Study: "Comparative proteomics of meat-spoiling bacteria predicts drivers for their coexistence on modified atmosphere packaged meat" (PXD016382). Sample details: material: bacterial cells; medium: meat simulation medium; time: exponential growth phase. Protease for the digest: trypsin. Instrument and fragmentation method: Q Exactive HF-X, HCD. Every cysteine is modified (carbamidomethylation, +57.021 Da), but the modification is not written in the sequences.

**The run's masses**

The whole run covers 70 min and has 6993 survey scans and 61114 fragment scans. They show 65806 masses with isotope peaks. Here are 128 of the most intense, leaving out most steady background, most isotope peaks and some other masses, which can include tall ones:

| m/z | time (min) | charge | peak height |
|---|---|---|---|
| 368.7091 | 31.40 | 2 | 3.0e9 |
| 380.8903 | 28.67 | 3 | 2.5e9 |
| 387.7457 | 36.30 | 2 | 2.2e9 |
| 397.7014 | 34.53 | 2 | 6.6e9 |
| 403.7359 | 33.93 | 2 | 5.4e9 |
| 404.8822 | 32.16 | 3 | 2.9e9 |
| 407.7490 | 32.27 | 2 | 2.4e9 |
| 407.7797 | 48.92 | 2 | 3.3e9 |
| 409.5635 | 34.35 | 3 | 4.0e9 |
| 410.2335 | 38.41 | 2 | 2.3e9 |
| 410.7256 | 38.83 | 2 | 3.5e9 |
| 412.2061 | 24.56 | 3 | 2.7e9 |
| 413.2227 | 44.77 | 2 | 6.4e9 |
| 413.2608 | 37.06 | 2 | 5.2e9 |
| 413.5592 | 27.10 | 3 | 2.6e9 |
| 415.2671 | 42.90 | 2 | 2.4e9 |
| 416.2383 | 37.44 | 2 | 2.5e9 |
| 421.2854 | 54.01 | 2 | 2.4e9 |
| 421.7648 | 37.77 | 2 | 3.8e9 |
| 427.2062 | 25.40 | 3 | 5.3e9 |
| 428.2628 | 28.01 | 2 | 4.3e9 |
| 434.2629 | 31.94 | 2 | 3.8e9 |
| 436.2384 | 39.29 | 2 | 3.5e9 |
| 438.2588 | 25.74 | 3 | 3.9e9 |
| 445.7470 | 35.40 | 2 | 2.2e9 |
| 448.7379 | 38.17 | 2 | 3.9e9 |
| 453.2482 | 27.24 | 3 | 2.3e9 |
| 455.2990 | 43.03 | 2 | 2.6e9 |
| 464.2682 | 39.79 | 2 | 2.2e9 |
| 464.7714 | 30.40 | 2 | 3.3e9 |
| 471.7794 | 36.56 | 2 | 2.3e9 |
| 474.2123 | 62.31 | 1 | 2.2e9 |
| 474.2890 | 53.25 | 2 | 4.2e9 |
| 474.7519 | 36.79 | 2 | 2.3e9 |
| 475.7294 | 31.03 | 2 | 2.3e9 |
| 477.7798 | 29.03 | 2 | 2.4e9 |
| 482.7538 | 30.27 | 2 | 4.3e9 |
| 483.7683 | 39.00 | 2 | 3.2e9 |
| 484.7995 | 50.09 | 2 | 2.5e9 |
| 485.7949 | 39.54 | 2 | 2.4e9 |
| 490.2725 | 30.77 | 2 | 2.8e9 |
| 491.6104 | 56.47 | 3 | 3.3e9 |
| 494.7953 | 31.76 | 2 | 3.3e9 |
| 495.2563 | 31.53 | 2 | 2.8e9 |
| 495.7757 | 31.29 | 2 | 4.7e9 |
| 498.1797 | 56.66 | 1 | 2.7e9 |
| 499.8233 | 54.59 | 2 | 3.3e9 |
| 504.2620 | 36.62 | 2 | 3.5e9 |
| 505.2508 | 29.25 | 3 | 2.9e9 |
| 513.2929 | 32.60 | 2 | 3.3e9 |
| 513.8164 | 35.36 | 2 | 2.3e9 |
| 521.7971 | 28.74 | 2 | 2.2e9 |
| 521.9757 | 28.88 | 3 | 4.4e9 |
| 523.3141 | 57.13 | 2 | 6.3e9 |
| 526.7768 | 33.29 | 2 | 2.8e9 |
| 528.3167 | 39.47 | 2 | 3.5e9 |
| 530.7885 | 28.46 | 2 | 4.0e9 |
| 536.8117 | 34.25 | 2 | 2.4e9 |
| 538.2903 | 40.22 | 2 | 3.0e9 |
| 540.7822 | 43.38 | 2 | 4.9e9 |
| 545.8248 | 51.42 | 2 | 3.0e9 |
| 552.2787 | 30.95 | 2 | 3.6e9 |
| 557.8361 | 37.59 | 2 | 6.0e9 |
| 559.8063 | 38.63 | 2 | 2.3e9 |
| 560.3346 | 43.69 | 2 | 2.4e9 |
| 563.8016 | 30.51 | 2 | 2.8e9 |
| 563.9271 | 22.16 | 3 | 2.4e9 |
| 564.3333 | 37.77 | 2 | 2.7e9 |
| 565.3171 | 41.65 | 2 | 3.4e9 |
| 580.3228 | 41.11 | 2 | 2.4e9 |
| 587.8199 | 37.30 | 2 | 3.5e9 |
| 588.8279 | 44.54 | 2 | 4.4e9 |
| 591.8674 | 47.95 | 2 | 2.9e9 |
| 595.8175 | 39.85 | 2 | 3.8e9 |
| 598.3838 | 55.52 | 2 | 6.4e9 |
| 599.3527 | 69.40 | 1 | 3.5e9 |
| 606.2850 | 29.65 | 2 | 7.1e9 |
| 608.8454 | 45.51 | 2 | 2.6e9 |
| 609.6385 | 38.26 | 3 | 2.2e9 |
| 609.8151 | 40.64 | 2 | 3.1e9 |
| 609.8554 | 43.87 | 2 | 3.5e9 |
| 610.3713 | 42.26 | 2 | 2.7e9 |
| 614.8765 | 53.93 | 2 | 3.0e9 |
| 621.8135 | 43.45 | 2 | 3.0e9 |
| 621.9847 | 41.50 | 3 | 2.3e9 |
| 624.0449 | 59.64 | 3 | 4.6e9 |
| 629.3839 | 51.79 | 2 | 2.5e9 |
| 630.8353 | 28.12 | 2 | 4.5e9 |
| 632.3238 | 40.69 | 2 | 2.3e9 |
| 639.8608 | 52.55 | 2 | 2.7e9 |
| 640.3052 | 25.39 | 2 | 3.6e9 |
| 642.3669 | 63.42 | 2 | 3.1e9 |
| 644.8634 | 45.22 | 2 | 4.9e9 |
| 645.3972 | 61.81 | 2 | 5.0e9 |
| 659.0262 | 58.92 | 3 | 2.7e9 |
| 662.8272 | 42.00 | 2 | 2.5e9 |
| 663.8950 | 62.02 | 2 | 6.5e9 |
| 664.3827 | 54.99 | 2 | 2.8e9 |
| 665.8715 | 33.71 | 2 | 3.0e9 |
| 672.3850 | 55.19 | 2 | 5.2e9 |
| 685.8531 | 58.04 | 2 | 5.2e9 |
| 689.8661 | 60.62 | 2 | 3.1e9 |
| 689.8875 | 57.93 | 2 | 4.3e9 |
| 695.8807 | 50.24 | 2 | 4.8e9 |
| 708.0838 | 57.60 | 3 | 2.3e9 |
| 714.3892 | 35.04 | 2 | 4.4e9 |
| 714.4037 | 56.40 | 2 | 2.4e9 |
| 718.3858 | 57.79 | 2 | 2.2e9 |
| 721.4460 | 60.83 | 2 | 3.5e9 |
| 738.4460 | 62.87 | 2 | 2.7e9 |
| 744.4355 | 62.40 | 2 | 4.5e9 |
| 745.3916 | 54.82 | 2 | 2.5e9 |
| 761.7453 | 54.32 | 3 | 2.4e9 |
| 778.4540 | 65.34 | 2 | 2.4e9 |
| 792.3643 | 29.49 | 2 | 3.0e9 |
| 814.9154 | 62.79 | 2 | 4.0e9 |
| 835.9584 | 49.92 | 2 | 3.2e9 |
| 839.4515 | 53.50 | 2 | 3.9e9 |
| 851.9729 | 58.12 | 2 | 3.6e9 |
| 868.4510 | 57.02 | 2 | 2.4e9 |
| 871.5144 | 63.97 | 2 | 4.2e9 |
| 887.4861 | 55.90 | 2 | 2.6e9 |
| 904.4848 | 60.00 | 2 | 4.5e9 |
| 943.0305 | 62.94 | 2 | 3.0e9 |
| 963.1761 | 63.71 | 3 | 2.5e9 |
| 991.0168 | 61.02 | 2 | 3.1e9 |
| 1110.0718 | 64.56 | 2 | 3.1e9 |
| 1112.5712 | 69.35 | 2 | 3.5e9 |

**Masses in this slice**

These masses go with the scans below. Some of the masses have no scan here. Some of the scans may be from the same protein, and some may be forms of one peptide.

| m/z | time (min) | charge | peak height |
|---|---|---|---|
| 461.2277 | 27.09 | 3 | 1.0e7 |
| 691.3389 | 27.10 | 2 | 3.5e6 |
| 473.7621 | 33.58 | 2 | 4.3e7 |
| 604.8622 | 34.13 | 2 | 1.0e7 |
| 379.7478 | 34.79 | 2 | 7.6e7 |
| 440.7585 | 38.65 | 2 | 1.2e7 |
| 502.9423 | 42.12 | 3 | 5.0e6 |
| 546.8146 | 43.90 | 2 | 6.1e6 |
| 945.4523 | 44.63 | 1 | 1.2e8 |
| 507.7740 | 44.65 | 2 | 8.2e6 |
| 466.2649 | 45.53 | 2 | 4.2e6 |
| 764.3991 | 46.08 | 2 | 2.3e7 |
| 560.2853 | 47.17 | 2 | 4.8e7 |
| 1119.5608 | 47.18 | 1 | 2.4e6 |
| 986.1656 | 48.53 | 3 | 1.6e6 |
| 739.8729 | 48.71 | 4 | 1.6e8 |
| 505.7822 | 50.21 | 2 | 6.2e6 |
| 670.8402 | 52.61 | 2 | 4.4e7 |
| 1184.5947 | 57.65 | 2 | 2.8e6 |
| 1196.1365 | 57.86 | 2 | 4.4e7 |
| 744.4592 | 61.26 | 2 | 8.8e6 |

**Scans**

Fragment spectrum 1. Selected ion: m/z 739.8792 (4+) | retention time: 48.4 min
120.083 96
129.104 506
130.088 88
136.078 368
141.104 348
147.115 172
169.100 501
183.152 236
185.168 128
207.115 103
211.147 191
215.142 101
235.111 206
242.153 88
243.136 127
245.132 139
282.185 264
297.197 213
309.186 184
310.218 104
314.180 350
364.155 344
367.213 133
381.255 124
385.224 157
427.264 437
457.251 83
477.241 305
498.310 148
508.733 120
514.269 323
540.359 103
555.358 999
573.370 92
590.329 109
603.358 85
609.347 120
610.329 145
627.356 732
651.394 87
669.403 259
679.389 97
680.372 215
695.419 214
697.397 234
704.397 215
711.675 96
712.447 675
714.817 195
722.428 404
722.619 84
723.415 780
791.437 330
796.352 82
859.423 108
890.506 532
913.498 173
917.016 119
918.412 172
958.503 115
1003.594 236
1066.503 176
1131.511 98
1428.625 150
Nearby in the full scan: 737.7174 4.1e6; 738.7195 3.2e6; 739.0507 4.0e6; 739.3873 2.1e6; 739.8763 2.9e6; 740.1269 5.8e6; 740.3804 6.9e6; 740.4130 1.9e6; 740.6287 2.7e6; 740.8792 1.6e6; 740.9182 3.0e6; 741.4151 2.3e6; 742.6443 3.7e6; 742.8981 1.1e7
What it could be: {"APIVTTIEPAKPFYPAEDYHQDYYK": "good"}
Explained peaks: 147.115: y1, 508.733: y7^2+, 1428.625: y11, 714.817: y11^2+, 796.352: y12^2+, 918.412: y14^2+, 1066.503: y17^2+, 859.423: y21^3+, 169.100: b2, 282.185: b3, 381.255: b4, 913.498: b17^2+, 129.104: y1-H2O, 130.088: y1-NH3, 141.104: a2, 297.197: int(PAK), 310.218: int(PIV), 120.083: imm(F), 136.078: imm(Y)
Probable second peptide in the scan: YAELIVSTGVNVSK (2+, m/z 740.41): 235.111: b2, 364.155: b3, 477.241: b4, 590.329: b5, 603.358: y6, 791.437: y8, 890.506: y9, 1003.594: y10

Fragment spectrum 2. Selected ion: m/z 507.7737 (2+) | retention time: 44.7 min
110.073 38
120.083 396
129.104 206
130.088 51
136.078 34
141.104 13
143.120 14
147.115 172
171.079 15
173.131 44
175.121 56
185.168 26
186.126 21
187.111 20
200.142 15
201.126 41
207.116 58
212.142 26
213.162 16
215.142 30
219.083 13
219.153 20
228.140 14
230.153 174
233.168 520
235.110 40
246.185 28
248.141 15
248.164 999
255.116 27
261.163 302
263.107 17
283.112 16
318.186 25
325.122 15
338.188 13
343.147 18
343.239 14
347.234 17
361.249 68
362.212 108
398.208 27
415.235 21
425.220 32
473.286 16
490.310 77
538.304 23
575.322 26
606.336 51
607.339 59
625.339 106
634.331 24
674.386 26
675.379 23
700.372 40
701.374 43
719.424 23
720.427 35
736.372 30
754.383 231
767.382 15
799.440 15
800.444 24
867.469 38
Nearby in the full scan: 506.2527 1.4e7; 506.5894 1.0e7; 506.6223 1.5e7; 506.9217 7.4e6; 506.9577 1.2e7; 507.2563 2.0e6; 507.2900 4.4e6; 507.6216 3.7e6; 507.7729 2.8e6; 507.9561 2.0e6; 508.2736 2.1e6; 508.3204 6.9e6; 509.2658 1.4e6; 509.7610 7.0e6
What it could be: {"FLESLSYR": "firm"}
Explained peaks: 175.121: y1, 338.188: y2, 425.220: y3, 538.304: y4, 625.339: y5, 754.383: y6, 867.469: y7, 261.163: b2, 736.372: y6-H2O, 233.168: a2, 362.212: a3, 120.083: imm(F), 136.078: imm(Y)
Probable second peptide in the scan: KTANIGDVIVCTVK (3+, m/z 506.62): 147.115: y1, 230.153: b2, 246.185: y2, 347.234: y3, 415.235: b4, 606.336: y5, 700.372: b7, 719.424: y6, 799.440: b8

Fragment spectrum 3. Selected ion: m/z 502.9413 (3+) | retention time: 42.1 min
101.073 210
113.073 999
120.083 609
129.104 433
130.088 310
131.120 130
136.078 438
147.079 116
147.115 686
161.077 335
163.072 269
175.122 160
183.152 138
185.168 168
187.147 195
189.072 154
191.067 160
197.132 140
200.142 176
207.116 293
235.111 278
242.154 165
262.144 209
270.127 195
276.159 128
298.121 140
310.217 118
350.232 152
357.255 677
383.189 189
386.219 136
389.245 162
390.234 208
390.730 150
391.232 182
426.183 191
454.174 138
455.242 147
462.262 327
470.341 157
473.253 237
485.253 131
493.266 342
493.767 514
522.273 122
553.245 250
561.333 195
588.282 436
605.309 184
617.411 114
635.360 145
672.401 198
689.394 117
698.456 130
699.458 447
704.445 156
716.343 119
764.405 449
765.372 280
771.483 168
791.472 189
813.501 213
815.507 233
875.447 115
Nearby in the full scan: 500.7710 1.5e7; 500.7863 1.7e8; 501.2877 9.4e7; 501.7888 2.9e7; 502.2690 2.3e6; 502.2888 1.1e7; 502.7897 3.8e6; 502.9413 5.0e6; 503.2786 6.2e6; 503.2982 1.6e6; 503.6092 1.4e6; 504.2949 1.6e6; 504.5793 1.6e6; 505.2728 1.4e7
What it could be: {"RATGSDQSSFLPLK": "firm"}
Explained peaks: 147.115: y1, 357.255: y3, 470.341: y4, 617.411: y5, 704.445: y6, 791.472: y7, 386.219: b4, 473.253: b5, 588.282: b6, 716.343: b7, 129.104: y1-H2O, 130.088: y1-NH3, 455.242: b5-H2O, 101.073: imm(Q), 120.083: imm(F)

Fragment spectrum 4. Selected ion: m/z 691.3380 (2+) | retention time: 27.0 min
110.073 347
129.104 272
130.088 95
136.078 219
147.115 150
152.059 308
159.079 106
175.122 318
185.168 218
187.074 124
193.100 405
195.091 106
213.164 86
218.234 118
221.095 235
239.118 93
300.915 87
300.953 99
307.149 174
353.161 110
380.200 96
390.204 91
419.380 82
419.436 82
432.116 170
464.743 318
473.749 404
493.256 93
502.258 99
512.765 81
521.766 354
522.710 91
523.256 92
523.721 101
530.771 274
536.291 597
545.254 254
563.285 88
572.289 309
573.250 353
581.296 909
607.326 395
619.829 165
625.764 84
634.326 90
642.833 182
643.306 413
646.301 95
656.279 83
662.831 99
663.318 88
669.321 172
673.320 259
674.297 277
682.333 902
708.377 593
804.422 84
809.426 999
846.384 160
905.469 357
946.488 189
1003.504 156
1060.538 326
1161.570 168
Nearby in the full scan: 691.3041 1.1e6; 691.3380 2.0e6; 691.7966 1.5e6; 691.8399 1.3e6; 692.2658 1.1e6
What it could be: {"GYTGGHTTAPTYR": "firm"}
Explained peaks: 175.122: y1, 536.291: y4, 607.326: y5, 708.377: y6, 809.426: y7, 946.488: y8, 473.749: y8^2+, 1003.504: y9, 502.258: y9^2+, 1060.538: y10, 530.771: y10^2+, 1161.570: y11, 581.296: y11^2+, 662.831: y12^2+, 221.095: b2, 573.250: b6, 674.297: b7, 846.384: b9, 464.743: y8-H2O^2+, 493.256: y9-H2O^2+, 521.766: y10-H2O^2+, 572.289: y11-H2O^2+, 656.279: b7-H2O, 193.100: a2, 545.254: a6, 646.301: a7, 682.333: precursor-H2O^2+, 159.079: int(TG), 195.091: int(GH), 239.118: int(HT), 353.161: int(TGGH), 110.073: imm(H), 136.078: imm(Y)

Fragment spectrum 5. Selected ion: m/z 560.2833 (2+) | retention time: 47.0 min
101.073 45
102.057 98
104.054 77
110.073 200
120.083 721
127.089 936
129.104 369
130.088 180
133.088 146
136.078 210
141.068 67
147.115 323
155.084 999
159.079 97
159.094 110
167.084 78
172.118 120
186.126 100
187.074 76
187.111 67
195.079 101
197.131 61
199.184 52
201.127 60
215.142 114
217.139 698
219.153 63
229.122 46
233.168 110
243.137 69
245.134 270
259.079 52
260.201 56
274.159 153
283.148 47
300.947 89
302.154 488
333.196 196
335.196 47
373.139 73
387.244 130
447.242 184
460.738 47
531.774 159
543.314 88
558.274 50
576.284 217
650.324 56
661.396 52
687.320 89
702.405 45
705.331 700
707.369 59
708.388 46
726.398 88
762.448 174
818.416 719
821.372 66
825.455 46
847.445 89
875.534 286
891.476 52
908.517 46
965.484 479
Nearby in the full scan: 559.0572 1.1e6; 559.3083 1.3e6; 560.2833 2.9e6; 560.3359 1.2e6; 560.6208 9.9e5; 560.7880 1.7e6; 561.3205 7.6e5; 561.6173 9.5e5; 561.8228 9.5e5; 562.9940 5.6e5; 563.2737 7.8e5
What it could be: {"GPFLEENWK": "firm"}
Explained peaks: 147.115: y1, 333.196: y2, 447.242: y3, 576.284: y4, 705.331: y5, 818.416: y6, 965.484: y7, 531.774: y8^2+, 155.084: b2, 302.154: b3, 129.104: y1-H2O, 130.088: y1-NH3, 558.274: y4-H2O, 687.320: y5-H2O, 127.089: a2, 274.159: a3, 215.142: int(LE-CO), 243.137: int(LE), 245.134: int(PF), 373.139: int(EEN), 102.057: imm(E), 120.083: imm(F), 159.094: imm(W)

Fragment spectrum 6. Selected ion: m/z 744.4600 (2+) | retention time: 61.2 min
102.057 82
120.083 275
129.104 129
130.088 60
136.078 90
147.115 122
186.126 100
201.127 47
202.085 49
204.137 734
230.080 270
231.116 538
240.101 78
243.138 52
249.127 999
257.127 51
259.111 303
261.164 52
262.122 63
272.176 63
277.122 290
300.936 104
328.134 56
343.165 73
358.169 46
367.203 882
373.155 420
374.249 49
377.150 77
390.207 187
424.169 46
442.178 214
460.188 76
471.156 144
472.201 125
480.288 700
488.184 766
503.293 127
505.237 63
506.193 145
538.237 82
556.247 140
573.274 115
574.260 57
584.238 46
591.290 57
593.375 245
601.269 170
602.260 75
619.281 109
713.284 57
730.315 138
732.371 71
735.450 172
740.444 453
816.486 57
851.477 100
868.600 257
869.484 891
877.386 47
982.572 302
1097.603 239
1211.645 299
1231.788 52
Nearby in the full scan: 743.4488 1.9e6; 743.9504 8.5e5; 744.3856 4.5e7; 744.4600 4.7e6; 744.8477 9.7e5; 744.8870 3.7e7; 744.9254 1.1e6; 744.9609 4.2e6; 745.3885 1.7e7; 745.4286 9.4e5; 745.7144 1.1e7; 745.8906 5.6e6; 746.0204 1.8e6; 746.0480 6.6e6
What it could be: {"QQYSIPIILLTAK": "good"}
Explained peaks: 147.115: y1, 868.600: y8, 1231.788: y11, 257.127: b2, 130.088: y1-NH3, 201.127: y2-NH3, 240.101: b2-NH3, 735.450: precursor-H2O^2+, 136.078: imm(Y)

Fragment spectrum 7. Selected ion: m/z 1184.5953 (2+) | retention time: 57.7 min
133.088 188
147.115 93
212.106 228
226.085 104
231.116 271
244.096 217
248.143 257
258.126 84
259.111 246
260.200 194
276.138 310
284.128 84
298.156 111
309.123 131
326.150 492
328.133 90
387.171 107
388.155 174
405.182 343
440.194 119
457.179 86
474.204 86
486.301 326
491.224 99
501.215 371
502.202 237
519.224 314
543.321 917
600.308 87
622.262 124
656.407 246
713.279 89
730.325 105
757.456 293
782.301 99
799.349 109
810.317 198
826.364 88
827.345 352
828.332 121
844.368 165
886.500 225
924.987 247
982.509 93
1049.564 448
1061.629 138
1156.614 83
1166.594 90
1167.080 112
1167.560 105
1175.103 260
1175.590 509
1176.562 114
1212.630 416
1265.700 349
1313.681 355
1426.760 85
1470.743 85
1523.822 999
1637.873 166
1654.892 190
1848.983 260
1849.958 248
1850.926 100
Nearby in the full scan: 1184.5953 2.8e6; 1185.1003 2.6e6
What it could be: {"QFENPNNPLTYYETLGPEIK isolated at M+1": "firm"}
Explained peaks: 147.115: y1, 260.200: y2, 486.301: y4, 543.321: y5, 656.407: y6, 757.456: y7, 886.500: y8, 1049.564: y9, 1212.630: y10, 1313.681: y11, 1426.760: y12, 1523.822: y13, 1637.873: y14, 924.987: y16^2+, 276.138: b2, 405.182: b3, 519.224: b4, 730.325: b6, 844.368: b7, 258.126: b2-H2O, 259.111: b2-NH3, 387.171: b3-H2O, 388.155: b3-NH3, 501.215: b4-H2O, 502.202: b4-NH3, 826.364: b7-H2O, 827.345: b7-NH3, 248.143: a2, 1175.590: precursor-NH3^2+, 212.106: int(NP), 226.085: int(EN-H2O), 244.096: int(EN), 284.128: int(GPE), 326.150: int(NPN), 440.194: int(NPNN)

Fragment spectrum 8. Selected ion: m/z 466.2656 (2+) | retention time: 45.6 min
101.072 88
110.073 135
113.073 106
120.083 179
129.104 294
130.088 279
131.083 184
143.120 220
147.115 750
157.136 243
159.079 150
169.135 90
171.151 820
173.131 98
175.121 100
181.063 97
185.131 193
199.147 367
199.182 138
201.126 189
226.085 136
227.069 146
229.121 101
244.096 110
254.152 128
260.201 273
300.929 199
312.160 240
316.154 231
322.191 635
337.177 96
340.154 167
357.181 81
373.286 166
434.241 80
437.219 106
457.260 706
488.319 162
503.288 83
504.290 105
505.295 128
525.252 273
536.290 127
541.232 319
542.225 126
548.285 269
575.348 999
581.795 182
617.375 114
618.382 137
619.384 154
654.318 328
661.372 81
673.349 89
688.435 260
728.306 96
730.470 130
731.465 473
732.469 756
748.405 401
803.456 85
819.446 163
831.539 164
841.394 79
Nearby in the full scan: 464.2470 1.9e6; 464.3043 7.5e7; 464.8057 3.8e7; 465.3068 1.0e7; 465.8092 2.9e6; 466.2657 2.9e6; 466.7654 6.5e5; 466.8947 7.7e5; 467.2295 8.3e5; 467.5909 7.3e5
What it could be: {"QDISDLIK": "firm"}
Explained peaks: 147.115: y1, 260.201: y2, 373.286: y3, 488.319: y4, 575.348: y5, 688.435: y6, 803.456: y7, 244.096: b2, 357.181: b3, 129.104: y1-H2O, 130.088: y1-NH3, 226.085: b2-H2O, 227.069: b2-NH3, 340.154: b3-NH3, 541.232: b5-H2O, 654.318: b6-H2O, 101.072: a1, 457.260: precursor-H2O^2+, 316.154: int(DIS)

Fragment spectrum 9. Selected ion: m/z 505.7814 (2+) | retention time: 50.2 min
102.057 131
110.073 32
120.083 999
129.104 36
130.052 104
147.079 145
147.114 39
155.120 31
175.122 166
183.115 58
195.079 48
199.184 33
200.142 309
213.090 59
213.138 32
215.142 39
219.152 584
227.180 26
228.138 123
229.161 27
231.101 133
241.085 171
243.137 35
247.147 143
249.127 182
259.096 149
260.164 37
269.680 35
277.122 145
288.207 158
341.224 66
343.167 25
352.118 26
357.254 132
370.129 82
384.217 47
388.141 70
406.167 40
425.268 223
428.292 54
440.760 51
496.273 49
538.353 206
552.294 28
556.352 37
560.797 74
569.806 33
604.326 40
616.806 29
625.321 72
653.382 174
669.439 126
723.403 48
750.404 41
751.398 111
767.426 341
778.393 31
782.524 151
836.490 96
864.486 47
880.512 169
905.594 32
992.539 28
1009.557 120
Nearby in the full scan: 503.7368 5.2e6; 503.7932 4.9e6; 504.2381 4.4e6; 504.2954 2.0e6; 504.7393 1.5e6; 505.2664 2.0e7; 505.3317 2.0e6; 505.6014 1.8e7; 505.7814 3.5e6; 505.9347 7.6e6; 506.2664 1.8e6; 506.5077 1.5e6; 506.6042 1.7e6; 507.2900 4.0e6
What it could be: {"RNYLGFIQ": "speculative"}
Explained peaks: 147.079: y1, 260.164: y2, 604.326: b5, 751.398: b6, 864.486: b7, 130.052: y1-NH3, 243.137: y2-NH3, 723.403: a6, 836.490: a7, 120.083: imm(F)
Probable second peptide in the scan: VFEEELNDLHLR (3+, m/z 505.27): 175.122: y1, 247.147: b2, 288.207: y2, 425.268: y3, 538.353: y4, 653.382: y5, 767.426: y6, 880.512: y7, 1009.557: y8

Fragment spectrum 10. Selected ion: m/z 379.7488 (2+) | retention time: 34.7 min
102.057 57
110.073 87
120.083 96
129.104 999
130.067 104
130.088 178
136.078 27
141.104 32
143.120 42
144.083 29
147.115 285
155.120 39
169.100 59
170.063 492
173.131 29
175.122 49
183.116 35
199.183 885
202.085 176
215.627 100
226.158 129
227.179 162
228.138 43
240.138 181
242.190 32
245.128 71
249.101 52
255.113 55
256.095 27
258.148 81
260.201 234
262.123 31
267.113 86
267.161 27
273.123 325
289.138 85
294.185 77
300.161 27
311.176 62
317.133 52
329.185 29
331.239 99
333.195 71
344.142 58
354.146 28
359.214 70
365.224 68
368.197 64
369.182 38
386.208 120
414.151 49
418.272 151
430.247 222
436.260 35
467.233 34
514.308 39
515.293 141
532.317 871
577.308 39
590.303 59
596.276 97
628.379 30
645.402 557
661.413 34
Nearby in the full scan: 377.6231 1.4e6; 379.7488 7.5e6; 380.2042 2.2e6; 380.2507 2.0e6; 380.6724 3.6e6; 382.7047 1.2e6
What it could be: {"LLNSALK": "firm"}
Explained peaks: 147.115: y1, 260.201: y2, 331.239: y3, 418.272: y4, 532.317: y5, 645.402: y6, 227.179: b2, 129.104: y1-H2O, 130.088: y1-NH3, 242.190: y2-H2O, 514.308: y5-H2O, 515.293: y5-NH3, 258.148: y5-NH3^2+, 628.379: y6-NH3, 199.183: a2, 202.085: int(NS), 228.138: int(LN), 255.113: int(NSA-H2O), 273.123: int(NSA), 386.208: int(LNSA)

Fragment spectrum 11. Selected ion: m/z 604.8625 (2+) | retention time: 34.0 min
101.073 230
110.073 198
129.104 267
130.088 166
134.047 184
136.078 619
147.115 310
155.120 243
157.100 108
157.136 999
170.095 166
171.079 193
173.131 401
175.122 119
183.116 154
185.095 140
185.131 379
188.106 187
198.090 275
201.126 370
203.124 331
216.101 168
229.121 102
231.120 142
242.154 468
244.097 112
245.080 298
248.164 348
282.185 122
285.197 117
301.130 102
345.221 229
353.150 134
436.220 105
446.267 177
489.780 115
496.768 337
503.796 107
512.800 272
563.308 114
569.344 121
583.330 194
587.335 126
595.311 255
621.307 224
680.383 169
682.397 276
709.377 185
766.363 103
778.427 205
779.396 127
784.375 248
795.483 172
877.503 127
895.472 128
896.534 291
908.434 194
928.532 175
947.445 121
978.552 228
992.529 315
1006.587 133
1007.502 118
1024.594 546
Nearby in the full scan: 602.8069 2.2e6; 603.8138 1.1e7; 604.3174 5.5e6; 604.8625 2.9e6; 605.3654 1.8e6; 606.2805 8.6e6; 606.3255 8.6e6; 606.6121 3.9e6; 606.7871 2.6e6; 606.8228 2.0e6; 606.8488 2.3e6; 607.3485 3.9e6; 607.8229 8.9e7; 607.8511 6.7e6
What it could be: {"ALGATIVHTPTK": "firm"}
Explained peaks: 147.115: y1, 248.164: y2, 345.221: y3, 446.267: y4, 583.330: y5, 682.397: y6, 795.483: y7, 896.534: y8, 1024.594: y10, 512.800: y10^2+, 569.344: y11^2+, 185.131: b2, 242.154: b3, 129.104: y1-H2O, 130.088: y1-NH3, 1006.587: y10-H2O, 503.796: y10-H2O^2+, 157.136: a2, 110.073: imm(H)

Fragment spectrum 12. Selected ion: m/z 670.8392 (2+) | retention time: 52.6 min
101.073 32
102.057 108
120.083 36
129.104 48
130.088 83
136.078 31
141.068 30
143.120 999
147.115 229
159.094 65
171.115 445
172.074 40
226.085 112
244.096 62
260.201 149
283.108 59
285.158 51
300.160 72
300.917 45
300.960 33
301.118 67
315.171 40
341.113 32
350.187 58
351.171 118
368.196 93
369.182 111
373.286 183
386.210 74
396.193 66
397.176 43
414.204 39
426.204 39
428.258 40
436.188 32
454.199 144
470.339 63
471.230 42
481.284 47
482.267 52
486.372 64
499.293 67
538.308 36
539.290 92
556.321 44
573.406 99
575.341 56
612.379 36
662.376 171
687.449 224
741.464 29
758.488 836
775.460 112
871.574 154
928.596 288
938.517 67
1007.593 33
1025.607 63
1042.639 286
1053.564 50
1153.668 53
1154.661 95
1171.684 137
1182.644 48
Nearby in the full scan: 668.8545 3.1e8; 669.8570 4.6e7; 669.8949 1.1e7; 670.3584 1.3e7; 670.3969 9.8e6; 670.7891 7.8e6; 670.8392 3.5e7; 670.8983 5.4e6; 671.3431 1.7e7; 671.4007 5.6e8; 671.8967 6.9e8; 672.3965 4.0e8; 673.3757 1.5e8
What it could be: {"GTEDYISGVLMR": "good"}
Explained peaks: 575.341: y5, 662.376: y6, 775.460: y7, 938.517: y8, 141.068: b2-H2O, 136.078: imm(Y)

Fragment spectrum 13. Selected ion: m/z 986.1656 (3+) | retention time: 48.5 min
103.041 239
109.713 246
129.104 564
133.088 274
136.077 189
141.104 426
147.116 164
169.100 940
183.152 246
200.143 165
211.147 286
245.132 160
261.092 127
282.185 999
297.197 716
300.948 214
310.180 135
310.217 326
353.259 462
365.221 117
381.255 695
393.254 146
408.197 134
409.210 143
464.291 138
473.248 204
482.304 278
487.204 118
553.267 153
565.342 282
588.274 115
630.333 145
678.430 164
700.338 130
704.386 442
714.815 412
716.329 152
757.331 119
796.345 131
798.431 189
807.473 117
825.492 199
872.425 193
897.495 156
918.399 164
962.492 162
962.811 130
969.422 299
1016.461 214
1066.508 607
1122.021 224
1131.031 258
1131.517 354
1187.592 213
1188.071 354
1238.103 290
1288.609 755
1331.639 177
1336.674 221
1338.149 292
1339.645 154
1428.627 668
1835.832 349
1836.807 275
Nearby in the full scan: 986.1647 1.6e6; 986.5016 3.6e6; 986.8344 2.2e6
Same neutral mass as scan 1, at another charge and at about the same time. Shared peaks include that scan's b2, b3, b4, y1, y11, y11^2+, y12^2+ and y17^2+.
What it could be: {"APIVTTIEPAKPFYPAEDYHQDYYK": "firm"}
Explained peaks: 147.116: y1, 310.180: y2, 473.248: y3, 588.274: y4, 716.329: y5, 1016.461: y7, 1428.627: y11, 714.815: y11^2+, 796.345: y12^2+, 1835.832: y14, 1066.508: y17^2+, 1131.031: y18^2+, 1238.103: y20^2+, 1288.609: y21^2+, 1338.149: y22^2+, 169.100: b2, 282.185: b3, 381.255: b4, 482.304: b5, 825.492: b8, 129.104: y1-H2O, 1122.021: y18-H2O^2+, 464.291: b5-H2O, 565.342: b6-H2O, 678.430: b7-H2O, 807.473: b8-H2O, 962.492: b18-NH3^2+, 141.104: a2, 353.259: a4, 183.152: int(PI-CO), 200.143: int(AK), 211.147: int(PI), 245.132: int(PF), 297.197: int(PAK), 310.217: int(PIV), 408.197: int(PFY), 704.386: int(PAKPFY), 136.077: imm(Y)

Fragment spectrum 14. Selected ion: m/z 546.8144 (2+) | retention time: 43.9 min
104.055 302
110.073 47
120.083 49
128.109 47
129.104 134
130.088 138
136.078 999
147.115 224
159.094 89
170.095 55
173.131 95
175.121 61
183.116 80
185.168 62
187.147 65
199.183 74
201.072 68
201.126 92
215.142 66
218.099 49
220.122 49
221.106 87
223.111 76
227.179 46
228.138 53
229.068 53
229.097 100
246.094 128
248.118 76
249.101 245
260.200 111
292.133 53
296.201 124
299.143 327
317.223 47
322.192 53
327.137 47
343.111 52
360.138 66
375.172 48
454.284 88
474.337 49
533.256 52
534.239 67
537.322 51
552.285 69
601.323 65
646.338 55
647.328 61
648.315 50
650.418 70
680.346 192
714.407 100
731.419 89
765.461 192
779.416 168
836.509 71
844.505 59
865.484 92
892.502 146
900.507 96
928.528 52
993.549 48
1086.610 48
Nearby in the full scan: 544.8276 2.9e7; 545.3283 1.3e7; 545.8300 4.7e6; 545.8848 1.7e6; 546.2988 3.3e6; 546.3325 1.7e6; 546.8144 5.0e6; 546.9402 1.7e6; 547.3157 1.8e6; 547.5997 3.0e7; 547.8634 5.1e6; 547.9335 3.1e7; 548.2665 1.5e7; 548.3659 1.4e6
What it could be: {"VTLVQTEFR": "firm"}
Explained peaks: 175.121: y1, 322.192: y2, 552.285: y4, 680.346: y5, 779.416: y6, 892.502: y7, 993.549: y8, 201.126: b2, 183.116: b2-H2O, 296.201: b3-H2O, 173.131: a2, 120.083: imm(F)

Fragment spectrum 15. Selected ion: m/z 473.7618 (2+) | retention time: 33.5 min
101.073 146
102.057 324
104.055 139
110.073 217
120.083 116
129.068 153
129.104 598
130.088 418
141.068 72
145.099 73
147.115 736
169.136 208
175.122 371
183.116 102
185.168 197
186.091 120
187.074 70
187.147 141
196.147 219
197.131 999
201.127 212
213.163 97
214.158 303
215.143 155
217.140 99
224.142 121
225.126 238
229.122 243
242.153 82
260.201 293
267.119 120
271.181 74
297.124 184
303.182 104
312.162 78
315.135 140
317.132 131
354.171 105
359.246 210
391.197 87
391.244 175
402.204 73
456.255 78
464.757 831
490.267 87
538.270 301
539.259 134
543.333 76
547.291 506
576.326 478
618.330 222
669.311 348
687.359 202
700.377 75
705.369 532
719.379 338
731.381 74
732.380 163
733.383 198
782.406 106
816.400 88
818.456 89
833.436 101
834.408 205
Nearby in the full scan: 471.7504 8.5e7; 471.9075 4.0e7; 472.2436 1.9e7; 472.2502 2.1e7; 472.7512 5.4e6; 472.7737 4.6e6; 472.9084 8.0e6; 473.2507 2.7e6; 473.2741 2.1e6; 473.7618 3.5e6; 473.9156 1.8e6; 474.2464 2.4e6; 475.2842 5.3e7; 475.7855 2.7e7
What it could be: {"QLEGQMIK": "firm"}
Explained peaks: 147.115: y1, 260.201: y2, 391.244: y3, 576.326: y5, 705.369: y6, 818.456: y7, 242.153: b2, 129.104: y1-H2O, 130.088: y1-NH3, 687.359: y6-H2O, 224.142: b2-H2O, 225.126: b2-NH3, 354.171: b3-NH3, 538.270: b5-H2O, 539.259: b5-NH3, 669.311: b6-H2O, 101.073: a1, 214.158: a2, 464.757: precursor-H2O^2+, 297.124: int(EGQ-H2O), 315.135: int(EGQ), 317.132: int(GQM), 102.057: imm(E), 104.055: imm(M)

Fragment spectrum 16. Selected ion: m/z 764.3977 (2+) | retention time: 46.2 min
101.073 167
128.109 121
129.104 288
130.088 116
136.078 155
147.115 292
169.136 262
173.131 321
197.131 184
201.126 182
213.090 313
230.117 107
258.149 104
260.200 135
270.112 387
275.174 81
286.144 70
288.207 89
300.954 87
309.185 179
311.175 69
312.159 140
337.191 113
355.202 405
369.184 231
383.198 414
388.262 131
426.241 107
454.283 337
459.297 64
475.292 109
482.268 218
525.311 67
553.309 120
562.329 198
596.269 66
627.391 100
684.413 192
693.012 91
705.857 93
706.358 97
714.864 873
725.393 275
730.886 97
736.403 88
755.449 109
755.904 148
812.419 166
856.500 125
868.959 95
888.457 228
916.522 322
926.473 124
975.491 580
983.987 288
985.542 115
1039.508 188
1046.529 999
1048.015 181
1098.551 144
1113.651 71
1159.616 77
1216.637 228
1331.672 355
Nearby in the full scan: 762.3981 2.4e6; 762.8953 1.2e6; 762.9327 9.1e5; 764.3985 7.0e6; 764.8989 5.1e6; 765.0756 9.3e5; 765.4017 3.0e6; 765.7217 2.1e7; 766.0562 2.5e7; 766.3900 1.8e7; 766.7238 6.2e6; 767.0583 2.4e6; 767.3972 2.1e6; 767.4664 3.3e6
What it could be: {"VPDGIASYYSSQIK": "firm"}
Explained peaks: 147.115: y1, 260.200: y2, 388.262: y3, 475.292: y4, 562.329: y5, 725.393: y6, 888.457: y7, 975.491: y8, 1046.529: y9, 1159.616: y10, 1216.637: y11, 1331.672: y12, 714.864: y13^2+, 197.131: b2, 312.159: b3, 369.184: b4, 482.268: b5, 553.309: b6, 129.104: y1-H2O, 130.088: y1-NH3, 705.857: y13-H2O^2+, 706.358: y13-NH3^2+, 169.136: a2, 525.311: a6, 213.090: int(PD), 270.112: int(PDG), 286.144: int(DGI), 383.198: int(PDGI), 101.073: imm(Q), 136.078: imm(Y)

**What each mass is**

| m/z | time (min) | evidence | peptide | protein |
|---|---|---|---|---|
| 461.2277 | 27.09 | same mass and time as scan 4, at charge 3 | GYTGGHTTAPTYR | msrA |
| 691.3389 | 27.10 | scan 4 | GYTGGHTTAPTYR | msrA |
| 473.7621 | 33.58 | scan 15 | QLEGQMIK | secY |
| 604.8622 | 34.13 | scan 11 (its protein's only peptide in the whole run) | ALGATIVHTPTK | Cysteine synthase (A0A2R8A4B0) (rests on one peptide) |
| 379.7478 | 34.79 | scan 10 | LLNSALK | secY |
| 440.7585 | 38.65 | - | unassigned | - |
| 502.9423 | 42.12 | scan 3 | RATGSDQSSFLPLK | secY |
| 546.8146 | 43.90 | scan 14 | VTLVQTEFR | rimI |
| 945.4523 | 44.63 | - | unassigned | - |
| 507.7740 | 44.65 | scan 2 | FLESLSYR | Heme response regulator HssR (A0A2R8A074) |
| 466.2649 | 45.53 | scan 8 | QDISDLIK | rimI |
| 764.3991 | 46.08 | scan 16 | VPDGIASYYSSQIK | secY |
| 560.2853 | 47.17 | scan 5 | GPFLEENWK | msrA |
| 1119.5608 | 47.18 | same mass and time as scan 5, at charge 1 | GPFLEENWK | msrA |
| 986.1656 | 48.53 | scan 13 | APIVTTIEPAKPFYPAEDYHQDYYK | msrA |
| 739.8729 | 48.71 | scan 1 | APIVTTIEPAKPFYPAEDYHQDYYK | msrA |
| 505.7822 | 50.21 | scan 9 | RNYLGFIQ (only a guess) | secY, if the peptide is right |
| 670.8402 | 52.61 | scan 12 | GTEDYISGVLMR | secY |
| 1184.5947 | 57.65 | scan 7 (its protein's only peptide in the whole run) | QFENPNNPLTYYETLGPEIK isolated at M+1 | Cysteine synthase (A0A2R8A4B0) (rests on one peptide) |
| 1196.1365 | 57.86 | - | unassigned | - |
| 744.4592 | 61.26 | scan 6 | QQYSIPIILLTAK | Heme response regulator HssR (A0A2R8A074) |

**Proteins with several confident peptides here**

- Scans 1, 4, 5 and 13: 3 peptides of Peptide methionine sulfoxide reductase MsrA (msrA, A0A7Z8CZE0). These scans cover residues 35-47, 128-152 and 168-176 of its 176 residues.
- Scans 2 and 6: 2 peptides of Heme response regulator HssR (CKN69_07850, A0A2R8A074). These scans cover residues 20-27 and 69-81 of its 223 residues.
- Scans 3, 10, 12, 15 and 16: 5 peptides of Protein translocase subunit SecY (secY, A0A2R7ZTZ3). These scans cover residues 4-10, 191-204, 248-261, 355-366 and 415-422 of its 430 residues. Scan 9 may belong here too.
- Scans 7 and 11: 2 peptides of Cysteine synthase (CKN69_02745, A0A2R8A4B0). These scans cover residues 107-118 and 143-162 of its 304 residues.
- Scans 8 and 14: 2 peptides of Ribosomal-protein-alanine N-acetyltransferase (rimI, A0A5F0N5R9). These scans cover residues 28-36 and 52-59 of its 193 residues.